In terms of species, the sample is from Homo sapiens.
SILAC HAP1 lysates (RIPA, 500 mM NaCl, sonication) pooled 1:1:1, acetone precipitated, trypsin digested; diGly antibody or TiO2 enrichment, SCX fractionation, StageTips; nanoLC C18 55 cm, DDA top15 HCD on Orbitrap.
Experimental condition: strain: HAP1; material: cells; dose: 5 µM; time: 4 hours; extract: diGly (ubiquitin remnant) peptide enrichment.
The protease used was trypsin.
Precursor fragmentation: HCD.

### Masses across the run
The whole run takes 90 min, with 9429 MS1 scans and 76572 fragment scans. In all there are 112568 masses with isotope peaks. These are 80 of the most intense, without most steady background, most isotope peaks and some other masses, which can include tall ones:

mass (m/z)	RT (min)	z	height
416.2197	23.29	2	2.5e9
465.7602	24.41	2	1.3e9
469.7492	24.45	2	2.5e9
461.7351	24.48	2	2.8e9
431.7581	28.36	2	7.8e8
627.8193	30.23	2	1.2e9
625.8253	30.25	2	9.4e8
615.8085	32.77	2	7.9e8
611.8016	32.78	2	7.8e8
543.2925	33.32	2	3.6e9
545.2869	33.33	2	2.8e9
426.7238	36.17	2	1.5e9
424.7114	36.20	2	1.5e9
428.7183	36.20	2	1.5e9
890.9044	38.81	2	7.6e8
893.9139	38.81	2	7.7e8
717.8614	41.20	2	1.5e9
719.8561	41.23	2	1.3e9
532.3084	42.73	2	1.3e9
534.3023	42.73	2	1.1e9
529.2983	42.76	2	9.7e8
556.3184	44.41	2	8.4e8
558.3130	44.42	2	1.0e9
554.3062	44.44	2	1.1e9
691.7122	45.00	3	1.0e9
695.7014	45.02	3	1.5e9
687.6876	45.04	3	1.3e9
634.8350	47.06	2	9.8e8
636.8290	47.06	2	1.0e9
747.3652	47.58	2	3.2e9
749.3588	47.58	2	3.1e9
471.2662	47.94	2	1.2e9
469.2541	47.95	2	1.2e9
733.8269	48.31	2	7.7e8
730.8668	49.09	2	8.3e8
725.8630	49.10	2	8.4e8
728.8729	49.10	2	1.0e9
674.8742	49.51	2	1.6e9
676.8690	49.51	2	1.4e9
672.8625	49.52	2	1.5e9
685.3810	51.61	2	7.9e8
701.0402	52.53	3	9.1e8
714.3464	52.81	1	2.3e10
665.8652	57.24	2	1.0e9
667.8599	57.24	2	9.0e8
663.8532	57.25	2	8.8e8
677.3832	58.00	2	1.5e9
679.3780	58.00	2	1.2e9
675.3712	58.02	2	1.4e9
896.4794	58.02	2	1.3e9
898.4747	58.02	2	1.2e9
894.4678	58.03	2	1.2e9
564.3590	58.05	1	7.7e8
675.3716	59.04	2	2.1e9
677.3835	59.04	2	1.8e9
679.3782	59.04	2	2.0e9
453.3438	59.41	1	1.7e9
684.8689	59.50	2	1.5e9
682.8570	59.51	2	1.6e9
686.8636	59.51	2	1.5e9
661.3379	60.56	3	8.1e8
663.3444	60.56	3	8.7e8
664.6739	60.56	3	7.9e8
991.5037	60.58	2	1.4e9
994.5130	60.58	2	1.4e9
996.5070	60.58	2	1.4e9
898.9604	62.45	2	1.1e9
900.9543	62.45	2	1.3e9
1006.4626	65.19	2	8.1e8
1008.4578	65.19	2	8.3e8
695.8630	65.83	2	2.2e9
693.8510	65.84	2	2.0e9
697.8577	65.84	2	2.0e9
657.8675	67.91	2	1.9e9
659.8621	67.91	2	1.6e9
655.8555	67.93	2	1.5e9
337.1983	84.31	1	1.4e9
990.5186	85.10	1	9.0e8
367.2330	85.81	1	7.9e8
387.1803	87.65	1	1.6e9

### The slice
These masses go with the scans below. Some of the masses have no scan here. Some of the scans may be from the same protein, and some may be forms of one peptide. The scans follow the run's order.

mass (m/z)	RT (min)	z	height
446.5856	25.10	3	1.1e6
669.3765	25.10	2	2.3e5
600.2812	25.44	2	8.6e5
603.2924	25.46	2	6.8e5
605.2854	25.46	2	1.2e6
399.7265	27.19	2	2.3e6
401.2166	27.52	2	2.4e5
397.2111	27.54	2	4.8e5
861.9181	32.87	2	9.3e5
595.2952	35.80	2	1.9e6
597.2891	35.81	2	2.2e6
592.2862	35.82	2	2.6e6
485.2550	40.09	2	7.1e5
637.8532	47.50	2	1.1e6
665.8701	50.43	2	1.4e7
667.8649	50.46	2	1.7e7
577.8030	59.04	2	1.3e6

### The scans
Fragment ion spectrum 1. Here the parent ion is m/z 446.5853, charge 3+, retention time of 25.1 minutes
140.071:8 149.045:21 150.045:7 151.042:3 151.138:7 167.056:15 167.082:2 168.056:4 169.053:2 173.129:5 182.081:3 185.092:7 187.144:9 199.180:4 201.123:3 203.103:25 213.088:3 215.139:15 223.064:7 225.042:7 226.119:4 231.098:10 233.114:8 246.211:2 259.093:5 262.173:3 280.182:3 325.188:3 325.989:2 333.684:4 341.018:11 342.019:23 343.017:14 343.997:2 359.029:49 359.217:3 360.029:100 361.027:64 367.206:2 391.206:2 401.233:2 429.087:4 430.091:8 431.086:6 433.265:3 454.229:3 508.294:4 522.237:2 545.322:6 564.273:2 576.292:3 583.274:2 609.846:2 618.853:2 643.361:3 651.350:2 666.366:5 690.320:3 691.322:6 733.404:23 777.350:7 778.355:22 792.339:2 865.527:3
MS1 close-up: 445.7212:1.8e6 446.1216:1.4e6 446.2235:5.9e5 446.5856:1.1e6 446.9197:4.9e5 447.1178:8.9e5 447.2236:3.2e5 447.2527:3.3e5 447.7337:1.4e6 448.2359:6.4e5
Ranked matches:
1. TEELK(+4.03)PQVEEK(+4.03)	0.99
Fragment assignments: y(1) = 151.14 | a(2) = 203.10 | b(2)-H2O = 213.09 | b(2) = 231.10 | y(2)-H2O = 262.17 | y(2) = 280.18 | y(6) 2+ = 367.21 | y(7) 2+ = 433.27 | y(4) = 508.29 | y(9)-H2O 2+ = 545.32 | y(10)-H2O 2+ = 609.85 | y(10) 2+ = 618.85 | y(6) = 733.40 | y(7) = 865.53

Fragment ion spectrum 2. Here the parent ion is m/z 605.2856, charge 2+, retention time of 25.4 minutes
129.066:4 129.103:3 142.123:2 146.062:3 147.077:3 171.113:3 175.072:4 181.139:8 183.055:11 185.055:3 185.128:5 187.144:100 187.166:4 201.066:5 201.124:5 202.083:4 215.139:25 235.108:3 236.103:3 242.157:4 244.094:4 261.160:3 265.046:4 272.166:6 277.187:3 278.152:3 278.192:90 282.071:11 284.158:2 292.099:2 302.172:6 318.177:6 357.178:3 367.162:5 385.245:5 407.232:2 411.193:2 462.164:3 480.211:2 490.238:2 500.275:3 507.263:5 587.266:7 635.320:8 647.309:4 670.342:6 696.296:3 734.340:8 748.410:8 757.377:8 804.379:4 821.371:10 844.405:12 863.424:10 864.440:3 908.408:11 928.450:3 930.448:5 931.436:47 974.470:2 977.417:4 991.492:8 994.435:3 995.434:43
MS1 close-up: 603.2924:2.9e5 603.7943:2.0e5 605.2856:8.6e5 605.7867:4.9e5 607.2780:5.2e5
Ranked matches:
1. TLSSSSM(+15.99)DLSR(+10.01)	0.99
Fragment assignments: y(1) = 185.13 | a(2) = 187.14 | b(2) = 215.14 | b(3)-H2O = 284.16 | b(3) = 302.17 | y(3) = 385.25 | y(7) 2+ = 411.19 | y(4) = 500.28 | y(5) = 647.31 | y(6)-CH4SO = 670.34 | y(6) = 734.34 | y(7)-CH4SO = 757.38 | y(7) = 821.37 | y(8)-CH4SO = 844.41 | y(8) = 908.41 | y(9)-CH4SO = 931.44 | y(9)-H2O = 977.42 | y(9) = 995.43

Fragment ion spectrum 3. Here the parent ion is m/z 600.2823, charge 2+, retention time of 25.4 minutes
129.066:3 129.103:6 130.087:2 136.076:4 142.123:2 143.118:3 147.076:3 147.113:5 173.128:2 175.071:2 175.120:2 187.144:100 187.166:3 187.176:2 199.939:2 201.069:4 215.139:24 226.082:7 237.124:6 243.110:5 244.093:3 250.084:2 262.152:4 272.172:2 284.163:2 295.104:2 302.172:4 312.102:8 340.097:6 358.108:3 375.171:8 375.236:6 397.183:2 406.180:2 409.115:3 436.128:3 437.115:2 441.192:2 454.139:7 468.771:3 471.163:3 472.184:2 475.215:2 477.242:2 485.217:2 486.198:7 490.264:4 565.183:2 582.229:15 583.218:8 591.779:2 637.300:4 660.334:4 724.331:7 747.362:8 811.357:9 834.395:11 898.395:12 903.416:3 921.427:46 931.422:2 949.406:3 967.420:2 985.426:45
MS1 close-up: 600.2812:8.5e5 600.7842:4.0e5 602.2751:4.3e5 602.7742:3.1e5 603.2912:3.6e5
Relative to scan 2, the neutral mass is about 10.01 Da lighter. Recurring here: scan 2's b(2) and b(3). Moved by the same mass: that scan's y(1) to 175.12, y(3) to 375.24, y(4) to 490.26, y(5) to 637.30, y(6) to 724.33.
Ranked matches:
1. TLSSSSM(+15.99)DLSR	0.99
Fragment assignments: int. SS-CO = 147.08 | int. SS = 175.07 | y(1) = 175.12 | a(2) = 187.14 | b(2) = 215.14 | y(2) = 262.15 | b(3)-H2O = 284.16 | b(3) = 302.17 | y(3) = 375.24 | y(7)-H2O 2+ = 397.18 | y(8)-NH3 2+ = 441.19 | y(4) = 490.26 | y(5) = 637.30 | y(6)-CH4SO = 660.33 | y(6) = 724.33 | y(7)-CH4SO = 747.36 | y(7) = 811.36 | y(8)-CH4SO = 834.40 | y(8) = 898.40 | y(9)-CH4SO = 921.43 | y(9)-H2O = 967.42 | y(9) = 985.43

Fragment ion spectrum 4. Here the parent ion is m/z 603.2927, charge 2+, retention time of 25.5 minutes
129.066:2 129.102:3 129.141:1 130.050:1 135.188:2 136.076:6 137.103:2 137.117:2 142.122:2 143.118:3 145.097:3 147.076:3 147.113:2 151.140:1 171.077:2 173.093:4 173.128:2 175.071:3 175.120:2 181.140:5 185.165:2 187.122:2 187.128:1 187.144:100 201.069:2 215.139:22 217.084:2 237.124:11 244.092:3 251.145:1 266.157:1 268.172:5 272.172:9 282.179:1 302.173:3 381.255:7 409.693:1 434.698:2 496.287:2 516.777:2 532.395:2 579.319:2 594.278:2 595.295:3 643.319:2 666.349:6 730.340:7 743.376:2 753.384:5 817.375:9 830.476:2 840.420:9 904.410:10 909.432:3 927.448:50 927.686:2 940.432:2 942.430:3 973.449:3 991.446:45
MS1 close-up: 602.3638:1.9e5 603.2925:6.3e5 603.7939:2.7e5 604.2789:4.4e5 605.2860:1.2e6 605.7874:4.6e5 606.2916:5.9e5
Compared with scan 3, the neutral mass is about 6.02 Da heavier. The peaks in common include scan 3's b(2) and b(3). Moved by the same mass: that scan's y(1) to 181.14, y(2) to 268.17, y(3) to 381.26, y(4) to 496.29, y(5) to 643.32.
Ranked matches:
1. TLSSSSM(+15.99)DLSR(+6.02)	0.99
Fragment assignments: int. SS-CO = 147.08 | int. SS = 175.07 | y(1) = 181.14 | a(2) = 187.14 | b(2) = 215.14 | y(2)-NH3 = 251.15 | y(2) = 268.17 | b(3) = 302.17 | y(3) = 381.26 | y(4) = 496.29 | y(5)-CH4SO = 579.32 | precursor-H2O 2+ = 594.28 | y(5) = 643.32 | y(6)-CH4SO = 666.35 | y(6) = 730.34 | y(7)-CH4SO = 753.38 | y(7) = 817.38 | y(8)-CH4SO = 840.42 | y(8) = 904.41 | y(9)-CH4SO = 927.45 | y(9)-H2O = 973.45 | y(9) = 991.45

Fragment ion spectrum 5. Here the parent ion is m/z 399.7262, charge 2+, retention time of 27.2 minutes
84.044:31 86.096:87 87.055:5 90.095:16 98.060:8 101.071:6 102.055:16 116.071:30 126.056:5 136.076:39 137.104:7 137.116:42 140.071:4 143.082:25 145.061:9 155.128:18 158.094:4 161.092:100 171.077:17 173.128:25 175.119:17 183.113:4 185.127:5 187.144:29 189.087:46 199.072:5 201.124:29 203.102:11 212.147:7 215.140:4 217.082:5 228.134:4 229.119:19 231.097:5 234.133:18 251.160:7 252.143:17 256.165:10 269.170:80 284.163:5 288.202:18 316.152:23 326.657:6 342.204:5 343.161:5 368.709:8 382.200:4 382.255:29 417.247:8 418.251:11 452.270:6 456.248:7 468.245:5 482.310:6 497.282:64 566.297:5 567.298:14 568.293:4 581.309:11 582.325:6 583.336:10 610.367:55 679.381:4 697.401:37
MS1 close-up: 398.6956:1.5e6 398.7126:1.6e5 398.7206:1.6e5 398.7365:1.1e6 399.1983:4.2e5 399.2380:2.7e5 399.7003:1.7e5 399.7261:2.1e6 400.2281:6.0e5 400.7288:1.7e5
Ranked matches:
1. TSLDINK(+8.01)	0.99
Fragment assignments: Imm-L/I = 86.10 | Imm-N = 87.06 | y(1)-H2O = 137.12 | y(1) = 155.13 | a(2) = 161.09 | b(2)-H2O = 171.08 | int. SL-CO = 173.13 | int. SL-H2O = 183.11 | b(2) = 189.09 | int. SL = 201.12 | int. IN = 228.13 | int. LD = 229.12 | y(2)-H2O = 251.16 | y(2)-NH3 = 252.14 | y(2) = 269.17 | b(3)-H2O = 284.16 | int. SLD = 316.15 | int. LDI = 342.20 | int. DIN = 343.16 | y(3) = 382.26 | int. LDIN = 456.25 | y(4) = 497.28 | y(5) = 610.37 | y(6)-H2O = 679.38 | y(6) = 697.40

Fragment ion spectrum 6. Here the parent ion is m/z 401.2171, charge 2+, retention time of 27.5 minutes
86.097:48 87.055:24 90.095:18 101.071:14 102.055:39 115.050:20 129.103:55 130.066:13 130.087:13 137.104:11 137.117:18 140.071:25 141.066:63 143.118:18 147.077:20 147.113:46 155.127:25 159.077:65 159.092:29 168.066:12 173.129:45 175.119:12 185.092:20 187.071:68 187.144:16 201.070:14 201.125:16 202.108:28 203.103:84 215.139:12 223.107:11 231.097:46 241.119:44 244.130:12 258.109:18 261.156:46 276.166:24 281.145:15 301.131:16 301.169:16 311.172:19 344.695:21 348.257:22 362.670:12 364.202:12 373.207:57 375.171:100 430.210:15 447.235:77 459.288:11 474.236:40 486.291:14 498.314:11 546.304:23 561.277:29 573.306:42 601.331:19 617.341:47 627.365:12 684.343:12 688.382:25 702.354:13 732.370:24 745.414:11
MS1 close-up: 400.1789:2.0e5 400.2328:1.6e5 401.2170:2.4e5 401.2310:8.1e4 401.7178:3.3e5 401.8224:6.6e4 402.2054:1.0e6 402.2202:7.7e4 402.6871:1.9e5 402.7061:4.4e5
Ranked matches:
1. SSEMLVK(+8.01)	0.45
2. other	0.55
Fragment assignments: Imm-L/I = 86.10 | Imm-E = 102.06 | y(1)-H2O = 137.12 | a(2) = 147.08 | y(1) = 155.13 | y(4) = 498.31 | y(5) = 627.37

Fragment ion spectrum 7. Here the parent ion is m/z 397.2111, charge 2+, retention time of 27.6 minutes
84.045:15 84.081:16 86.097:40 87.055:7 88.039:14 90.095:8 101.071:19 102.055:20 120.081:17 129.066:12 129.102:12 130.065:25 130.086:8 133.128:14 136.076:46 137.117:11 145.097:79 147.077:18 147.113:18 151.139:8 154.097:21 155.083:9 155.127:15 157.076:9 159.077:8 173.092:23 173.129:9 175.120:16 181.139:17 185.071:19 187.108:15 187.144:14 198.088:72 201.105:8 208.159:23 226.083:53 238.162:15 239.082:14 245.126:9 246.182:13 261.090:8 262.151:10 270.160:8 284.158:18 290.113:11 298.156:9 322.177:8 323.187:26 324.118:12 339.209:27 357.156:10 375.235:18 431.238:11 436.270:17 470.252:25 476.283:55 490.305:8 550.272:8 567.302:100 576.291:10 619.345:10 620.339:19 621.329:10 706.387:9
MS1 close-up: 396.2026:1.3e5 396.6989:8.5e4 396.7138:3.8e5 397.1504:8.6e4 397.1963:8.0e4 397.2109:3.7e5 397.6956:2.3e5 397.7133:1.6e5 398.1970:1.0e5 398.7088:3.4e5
Ranked matches:
1. SSEMLVK	0.90
Fragment assignments: Imm-E-H2O = 84.05 | Imm-K-NH3 = 84.08 | Imm-L/I = 86.10 | Imm-E = 102.06 | y(1)-H2O = 129.10 | y(1)-NH3 = 130.09 | a(2) = 147.08 | y(1) = 147.11 | y(2) = 246.18 | y(4) = 490.31 | y(5) = 619.35 | y(6) = 706.39

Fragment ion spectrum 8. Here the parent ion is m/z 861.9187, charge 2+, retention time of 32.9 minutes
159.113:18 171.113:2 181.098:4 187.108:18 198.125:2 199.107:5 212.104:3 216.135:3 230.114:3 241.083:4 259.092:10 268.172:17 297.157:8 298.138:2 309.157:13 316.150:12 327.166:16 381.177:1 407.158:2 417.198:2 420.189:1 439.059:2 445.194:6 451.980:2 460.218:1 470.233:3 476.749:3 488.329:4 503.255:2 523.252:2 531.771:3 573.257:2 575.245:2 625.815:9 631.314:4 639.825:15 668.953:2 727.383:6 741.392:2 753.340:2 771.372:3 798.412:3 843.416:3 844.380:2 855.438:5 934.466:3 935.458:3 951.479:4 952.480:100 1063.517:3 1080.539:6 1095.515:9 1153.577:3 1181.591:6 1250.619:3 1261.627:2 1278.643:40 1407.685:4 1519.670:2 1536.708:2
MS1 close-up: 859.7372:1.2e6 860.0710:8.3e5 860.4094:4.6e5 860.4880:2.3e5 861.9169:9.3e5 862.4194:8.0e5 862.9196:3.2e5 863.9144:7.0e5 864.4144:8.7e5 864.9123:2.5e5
Ranked matches:
1. SVEEPTQPGGTGLSDSR(+6.02)	0.99
Fragment assignments: a(2) = 159.11 | int. GL = 171.11 | int. PT-H2O = 181.10 | b(2) = 187.11 | int. PT = 199.11 | int. PGG = 212.10 | int. TQ = 230.11 | int. EE-H2O = 241.08 | int. EE = 259.09 | y(2) = 268.17 | b(3)-H2O = 298.14 | int. PTQ-H2O = 309.16 | b(3) = 316.15 | int. PTQ = 327.17 | a(4) = 417.20 | b(4) = 445.19 | y(4) = 470.23 | y(10) 2+ = 476.75 | y(11)-H2O 2+ = 531.77 | y(13)-NH3 2+ = 631.31 | y(13) 2+ = 639.83 | y(7) = 741.39 | b(7)-H2O = 753.34 | y(8) = 798.41 | y(9) = 855.44 | y(10)-H2O = 934.47 | y(10)-NH3 = 935.46 | y(10) = 952.48 | y(11)-NH3 = 1063.52 | y(11) = 1080.54 | y(12) = 1181.59 | y(13)-NH3 = 1261.63 | y(13) = 1278.64 | y(14) = 1407.69 | y(15) = 1536.71

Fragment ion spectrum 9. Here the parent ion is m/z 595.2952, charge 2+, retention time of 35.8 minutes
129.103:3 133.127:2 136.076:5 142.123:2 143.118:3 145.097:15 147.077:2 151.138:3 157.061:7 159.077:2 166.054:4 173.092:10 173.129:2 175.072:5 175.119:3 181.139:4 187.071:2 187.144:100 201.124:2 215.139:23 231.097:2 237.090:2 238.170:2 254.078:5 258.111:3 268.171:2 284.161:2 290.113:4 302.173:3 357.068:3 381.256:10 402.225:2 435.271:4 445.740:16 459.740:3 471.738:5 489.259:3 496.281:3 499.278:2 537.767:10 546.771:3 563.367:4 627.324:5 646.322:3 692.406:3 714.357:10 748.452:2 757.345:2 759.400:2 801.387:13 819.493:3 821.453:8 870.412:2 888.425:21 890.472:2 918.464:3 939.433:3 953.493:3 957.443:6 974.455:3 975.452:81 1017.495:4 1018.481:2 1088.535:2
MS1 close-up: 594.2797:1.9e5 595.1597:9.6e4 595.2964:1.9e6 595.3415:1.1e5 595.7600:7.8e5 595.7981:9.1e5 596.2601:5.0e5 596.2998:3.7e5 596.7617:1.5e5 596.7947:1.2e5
Compared with scan 4, this peptide measures about 15.99 Da lighter. The peaks in common include that scan's b(2), b(3), y(1), y(2), y(3) and y(4). Shifted by that mass: scan 4's y(5) to 627.32, y(6) to 714.36, y(7) to 801.39, y(8) to 888.43, y(9) to 975.45.
Ranked matches:
1. TLSSSSMDLSR(+6.02)	0.99
Fragment assignments: int. SS-CO = 147.08 | int. SS-H2O = 157.06 | int. LS-CO = 173.13 | int. SS = 175.07 | y(1) = 181.14 | a(2) = 187.14 | int. LS = 201.12 | b(2) = 215.14 | y(2) = 268.17 | b(3)-H2O = 284.16 | b(3) = 302.17 | y(3) = 381.26 | y(4) = 496.28 | y(5) = 627.32 | y(6) = 714.36 | y(7) = 801.39 | y(8)-H2O = 870.41 | y(8) = 888.43 | y(9)-H2O = 957.44 | y(9) = 975.45 | y(10) = 1088.54

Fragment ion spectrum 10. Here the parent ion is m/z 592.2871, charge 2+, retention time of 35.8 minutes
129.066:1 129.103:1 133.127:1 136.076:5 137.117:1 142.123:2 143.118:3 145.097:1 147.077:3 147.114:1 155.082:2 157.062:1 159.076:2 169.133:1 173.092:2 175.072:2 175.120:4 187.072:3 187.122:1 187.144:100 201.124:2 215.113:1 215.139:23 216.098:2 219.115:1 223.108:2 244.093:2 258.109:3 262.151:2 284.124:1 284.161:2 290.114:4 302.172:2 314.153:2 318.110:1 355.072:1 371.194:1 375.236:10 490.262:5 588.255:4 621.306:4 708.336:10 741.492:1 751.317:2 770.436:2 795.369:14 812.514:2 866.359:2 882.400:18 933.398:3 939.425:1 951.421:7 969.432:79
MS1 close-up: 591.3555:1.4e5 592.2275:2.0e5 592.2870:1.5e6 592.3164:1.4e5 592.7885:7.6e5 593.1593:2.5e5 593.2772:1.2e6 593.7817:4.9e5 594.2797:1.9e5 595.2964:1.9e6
Against scan 9, the neutral mass is about 6.02 Da lighter. Recurring here: scan 9's b(2) and b(3). Shifted by that mass: scan 9's y(1) to 175.12, y(2) to 262.15, y(3) to 375.24, y(4) to 490.26, y(5) to 621.31.
Ranked matches:
1. TLSSSSMDLSR	0.99
Fragment assignments: int. SS-CO = 147.08 | int. SS-H2O = 157.06 | int. SS = 175.07 | y(1) = 175.12 | a(2) = 187.14 | int. LS = 201.12 | b(2) = 215.14 | y(2) = 262.15 | b(3)-H2O = 284.16 | b(3) = 302.17 | b(4)-H2O = 371.19 | y(3) = 375.24 | y(4) = 490.26 | y(5) = 621.31 | y(6) = 708.34 | y(7) = 795.37 | y(8) = 882.40 | y(9)-H2O = 951.42 | y(9) = 969.43

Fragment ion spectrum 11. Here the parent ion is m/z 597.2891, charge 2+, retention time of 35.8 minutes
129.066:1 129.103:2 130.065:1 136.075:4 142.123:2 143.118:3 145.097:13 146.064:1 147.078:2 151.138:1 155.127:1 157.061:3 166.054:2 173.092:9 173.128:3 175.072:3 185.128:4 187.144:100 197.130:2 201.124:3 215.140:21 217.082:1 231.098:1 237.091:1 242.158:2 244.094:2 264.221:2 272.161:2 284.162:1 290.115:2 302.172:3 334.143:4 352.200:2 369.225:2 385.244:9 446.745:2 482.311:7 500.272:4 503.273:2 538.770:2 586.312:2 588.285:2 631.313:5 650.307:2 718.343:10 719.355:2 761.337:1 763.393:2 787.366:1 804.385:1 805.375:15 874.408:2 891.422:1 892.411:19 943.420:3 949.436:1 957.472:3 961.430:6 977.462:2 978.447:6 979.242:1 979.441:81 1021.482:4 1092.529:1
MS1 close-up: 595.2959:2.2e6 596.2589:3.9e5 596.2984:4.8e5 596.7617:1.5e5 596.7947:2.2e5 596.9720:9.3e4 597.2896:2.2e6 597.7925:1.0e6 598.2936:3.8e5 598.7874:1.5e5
Against scan 10, this peptide measures about 10.00 Da heavier. The peaks in common include that scan's b(2) and b(3). Moved by the same mass: that scan's y(1) to 185.13, y(2) to 272.16, y(3) to 385.24, y(4) to 500.27, y(5) to 631.31.
Ranked matches:
1. TLSSSSMDLSR(+10.01)	0.99
Fragment assignments: int. SS-CO = 147.08 | int. SS-H2O = 157.06 | int. LS-CO = 173.13 | int. SS = 175.07 | y(1) = 185.13 | a(2) = 187.14 | b(2)-H2O = 197.13 | int. LS = 201.12 | b(2) = 215.14 | y(2) = 272.16 | b(3)-H2O = 284.16 | b(3) = 302.17 | y(3) = 385.24 | y(4) = 500.27 | precursor-H2O 2+ = 588.29 | y(5) = 631.31 | y(6) = 718.34 | y(7)-H2O = 787.37 | y(7) = 805.38 | y(8) = 892.41 | y(9)-H2O = 961.43 | y(9) = 979.44 | y(10) = 1092.53

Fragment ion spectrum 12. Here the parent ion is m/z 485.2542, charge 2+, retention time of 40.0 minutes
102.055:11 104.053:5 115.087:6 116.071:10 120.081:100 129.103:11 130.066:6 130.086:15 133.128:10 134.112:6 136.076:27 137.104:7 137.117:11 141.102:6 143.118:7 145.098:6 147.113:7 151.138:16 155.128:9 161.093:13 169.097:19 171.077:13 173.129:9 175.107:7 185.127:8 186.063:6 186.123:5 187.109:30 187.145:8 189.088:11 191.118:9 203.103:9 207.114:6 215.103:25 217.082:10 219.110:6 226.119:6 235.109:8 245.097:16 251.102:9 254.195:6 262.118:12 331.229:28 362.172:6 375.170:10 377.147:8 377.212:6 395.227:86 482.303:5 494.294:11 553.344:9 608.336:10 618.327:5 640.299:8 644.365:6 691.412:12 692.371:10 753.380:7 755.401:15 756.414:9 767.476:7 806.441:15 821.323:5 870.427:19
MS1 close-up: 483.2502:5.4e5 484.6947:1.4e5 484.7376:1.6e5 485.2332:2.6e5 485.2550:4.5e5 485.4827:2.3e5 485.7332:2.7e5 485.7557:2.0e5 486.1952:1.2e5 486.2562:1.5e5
Ranked matches:
1. VDFNVPM(+15.99)K(+4.03)	0.99
Fragment assignments: Imm-M = 104.05 | Imm-F = 120.08 | y(1)-H2O = 133.13 | y(1)-NH3 = 134.11 | y(1) = 151.14 | a(2) = 187.11 | b(2) = 215.10 | y(3)-CH4SO = 331.23 | b(3) = 362.17 | int. DFN = 377.15 | y(3) = 395.23 | y(4) = 494.29 | y(5) = 608.34 | y(6)-CH4SO = 691.41 | y(6) = 755.40 | y(7) = 870.43

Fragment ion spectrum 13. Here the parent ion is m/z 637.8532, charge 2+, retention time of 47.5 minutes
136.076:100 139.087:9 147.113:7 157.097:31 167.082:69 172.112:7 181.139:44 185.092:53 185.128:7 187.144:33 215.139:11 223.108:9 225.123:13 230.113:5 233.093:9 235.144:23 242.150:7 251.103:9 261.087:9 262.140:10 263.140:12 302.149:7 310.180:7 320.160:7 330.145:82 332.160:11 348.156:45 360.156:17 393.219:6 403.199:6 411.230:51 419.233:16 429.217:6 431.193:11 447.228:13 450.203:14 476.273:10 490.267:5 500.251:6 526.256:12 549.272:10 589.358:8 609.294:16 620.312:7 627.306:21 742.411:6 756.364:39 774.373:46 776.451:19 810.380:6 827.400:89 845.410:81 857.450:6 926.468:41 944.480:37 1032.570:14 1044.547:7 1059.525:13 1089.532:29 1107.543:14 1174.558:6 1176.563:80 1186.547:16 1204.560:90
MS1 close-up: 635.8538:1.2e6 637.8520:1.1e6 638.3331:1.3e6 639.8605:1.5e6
Ranked matches:
1. (+42.01)-SLSNK(+114.04)LTLDK	0.90
Fragment assignments: y(1) = 147.11 | a(2) = 215.14 | b(2)-H2O = 225.12 | y(2) = 262.14 | y(4) = 476.27 | y(5) = 589.36 | y(8) = 1032.57

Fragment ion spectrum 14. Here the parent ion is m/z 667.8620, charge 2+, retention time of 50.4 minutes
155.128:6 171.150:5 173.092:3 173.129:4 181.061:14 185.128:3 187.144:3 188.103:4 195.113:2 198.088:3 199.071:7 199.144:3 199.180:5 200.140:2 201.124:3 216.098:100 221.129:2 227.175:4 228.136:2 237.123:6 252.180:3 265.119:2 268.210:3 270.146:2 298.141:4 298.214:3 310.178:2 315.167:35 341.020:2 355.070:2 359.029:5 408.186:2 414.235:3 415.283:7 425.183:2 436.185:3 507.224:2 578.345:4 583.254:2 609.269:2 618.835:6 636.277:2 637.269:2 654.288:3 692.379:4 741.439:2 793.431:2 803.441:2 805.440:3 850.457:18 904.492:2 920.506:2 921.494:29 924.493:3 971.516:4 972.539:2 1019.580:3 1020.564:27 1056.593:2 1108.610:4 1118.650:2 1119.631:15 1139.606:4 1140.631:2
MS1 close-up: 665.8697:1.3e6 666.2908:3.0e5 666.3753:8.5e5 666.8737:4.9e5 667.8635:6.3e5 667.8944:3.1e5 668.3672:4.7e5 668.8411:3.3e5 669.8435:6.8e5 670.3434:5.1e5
Ranked matches:
1. SQVVAGTNYFIK(+8.01)	0.99
Fragment assignments: y(1) = 155.13 | int. VV-CO = 171.15 | a(2) = 188.10 | b(2)-H2O = 198.09 | b(2)-NH3 = 199.07 | int. VV = 199.14 | int. QV-CO = 200.14 | b(2) = 216.10 | int. QV = 228.14 | y(2) = 268.21 | b(3)-NH3 = 298.14 | b(3) = 315.17 | b(4) = 414.24 | y(3) = 415.28 | int. NYF = 425.18 | int. GTNY = 436.19 | y(4) = 578.35 | y(6) = 793.43 | y(7) = 850.46 | y(8) = 921.49 | y(9) = 1020.56 | y(10) = 1119.63

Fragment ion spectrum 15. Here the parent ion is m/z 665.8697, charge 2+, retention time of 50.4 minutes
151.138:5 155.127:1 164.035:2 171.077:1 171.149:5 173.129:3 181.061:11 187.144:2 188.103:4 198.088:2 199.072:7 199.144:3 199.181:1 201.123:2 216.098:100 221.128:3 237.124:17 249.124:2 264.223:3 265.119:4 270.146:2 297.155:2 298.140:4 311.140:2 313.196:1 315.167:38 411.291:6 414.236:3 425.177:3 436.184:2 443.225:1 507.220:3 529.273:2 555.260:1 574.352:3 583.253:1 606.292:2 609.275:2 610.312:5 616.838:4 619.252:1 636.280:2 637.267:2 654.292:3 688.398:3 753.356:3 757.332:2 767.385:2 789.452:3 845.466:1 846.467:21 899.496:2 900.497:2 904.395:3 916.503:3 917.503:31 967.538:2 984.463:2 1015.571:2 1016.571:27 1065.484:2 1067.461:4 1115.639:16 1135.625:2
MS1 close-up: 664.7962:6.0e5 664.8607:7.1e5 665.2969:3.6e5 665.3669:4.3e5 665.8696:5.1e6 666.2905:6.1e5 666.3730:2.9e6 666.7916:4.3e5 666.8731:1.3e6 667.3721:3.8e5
Against scan 14, the neutral mass is about 3.98 Da lighter. Shared peaks include scan 14's b(2), b(3) and b(4). Shifted by that mass: scan 14's y(1) to 151.14, y(2) to 264.22, y(3) to 411.29, y(4) to 574.35, y(6) to 789.45.
Ranked matches:
1. SQVVAGTNYFIK(+4.03)	0.99
Fragment assignments: y(1) = 151.14 | int. VV-CO = 171.15 | a(2) = 188.10 | b(2)-H2O = 198.09 | b(2)-NH3 = 199.07 | int. VV = 199.14 | b(2) = 216.10 | y(2) = 264.22 | b(3)-H2O = 297.16 | b(3)-NH3 = 298.14 | int. YF = 311.14 | b(3) = 315.17 | y(3) = 411.29 | b(4) = 414.24 | int. GTNY = 436.18 | y(4) = 574.35 | y(5) = 688.40 | y(6) = 789.45 | y(7) = 846.47 | y(8)-H2O = 899.50 | y(8)-H2O 13C = 900.50 | y(8) = 917.50 | y(9) = 1016.57 | y(10) = 1115.64

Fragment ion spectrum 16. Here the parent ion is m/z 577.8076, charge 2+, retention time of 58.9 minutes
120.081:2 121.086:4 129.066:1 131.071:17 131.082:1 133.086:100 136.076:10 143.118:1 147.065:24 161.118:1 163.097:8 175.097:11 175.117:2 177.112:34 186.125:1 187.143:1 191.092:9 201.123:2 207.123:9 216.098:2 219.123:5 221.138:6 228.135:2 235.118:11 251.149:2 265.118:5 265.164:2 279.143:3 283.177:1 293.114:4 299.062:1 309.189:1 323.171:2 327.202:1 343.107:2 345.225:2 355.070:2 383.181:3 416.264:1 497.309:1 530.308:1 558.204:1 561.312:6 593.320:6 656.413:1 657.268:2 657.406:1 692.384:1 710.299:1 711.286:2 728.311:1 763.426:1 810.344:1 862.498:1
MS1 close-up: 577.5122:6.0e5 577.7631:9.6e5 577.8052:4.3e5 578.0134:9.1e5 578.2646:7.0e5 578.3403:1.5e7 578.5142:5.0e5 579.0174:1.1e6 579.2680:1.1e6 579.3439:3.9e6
Ranked matches:
1. YEVAVPLC[+125.0477]K[+8.0142]	0.60
2. other	0.40
Fragment assignments: Imm-Y = 136.08 | a(2) = 265.12 | b(2) = 293.11 | y(2) = 383.18 | y(4) = 593.32 | y(5) = 692.38 | y(6) = 763.43 | y(7) = 862.50

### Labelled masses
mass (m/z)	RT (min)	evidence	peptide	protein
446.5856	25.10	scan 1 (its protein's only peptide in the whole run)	TEELK(+4.03)PQVEEK(+4.03)	G3BP2 (rests on one peptide)
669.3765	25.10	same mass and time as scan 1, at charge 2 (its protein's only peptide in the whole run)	TEELK(+4.03)PQVEEK(+4.03)	G3BP2 (rests on one peptide)
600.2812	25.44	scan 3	TLSSSSM(+15.99)DLSR	KLC2
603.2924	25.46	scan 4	TLSSSSM(+15.99)DLSR(+6.02)	KLC2
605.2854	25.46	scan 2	TLSSSSM(+15.99)DLSR(+10.01)	KLC2
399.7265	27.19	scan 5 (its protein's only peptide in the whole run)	TSLDINK(+8.01)	KSR1 (rests on one peptide)
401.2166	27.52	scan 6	SSEMLVK(+8.01) (only a guess)	KLC2, if the peptide is right
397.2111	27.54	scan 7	SSEMLVK	KLC2
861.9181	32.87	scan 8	SVEEPTQPGGTGLSDSR(+6.02)	KLC2
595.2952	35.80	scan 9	TLSSSSMDLSR(+6.02)	KLC2
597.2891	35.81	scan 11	TLSSSSMDLSR(+10.01)	KLC2
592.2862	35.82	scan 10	TLSSSSMDLSR	KLC2
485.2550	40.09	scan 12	VDFNVPM(+15.99)K(+4.03)	PGK1 (or a close relative)
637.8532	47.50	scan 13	(+42.01)-SLSNK(+114.04)LTLDK	PGK1
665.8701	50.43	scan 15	SQVVAGTNYFIK(+4.03)	CSTB
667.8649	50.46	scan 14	SQVVAGTNYFIK(+8.01)	CSTB
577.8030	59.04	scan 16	YEVAVPLC[+125.0477]K[+8.0142] (uncertain)	KLC2 (or a close relative), if the peptide is right

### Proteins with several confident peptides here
- Scans 2, 3, 4, 7, 8, 9, 10 and 11: 3 peptides of Kinesin light chain 2 (KLC2, Q9H0B6). These scans cover residues 556-562 and 589-616 of its 622 residues. Scans 6 and 16 may belong here too.
- Scans 12 and 13: 2 peptides of Phosphoglycerate kinase 1 (PGK1, P00558). These scans cover residues 2-11 and 23-30 of its 417 residues. 1 of the peptides could also come from a close relative.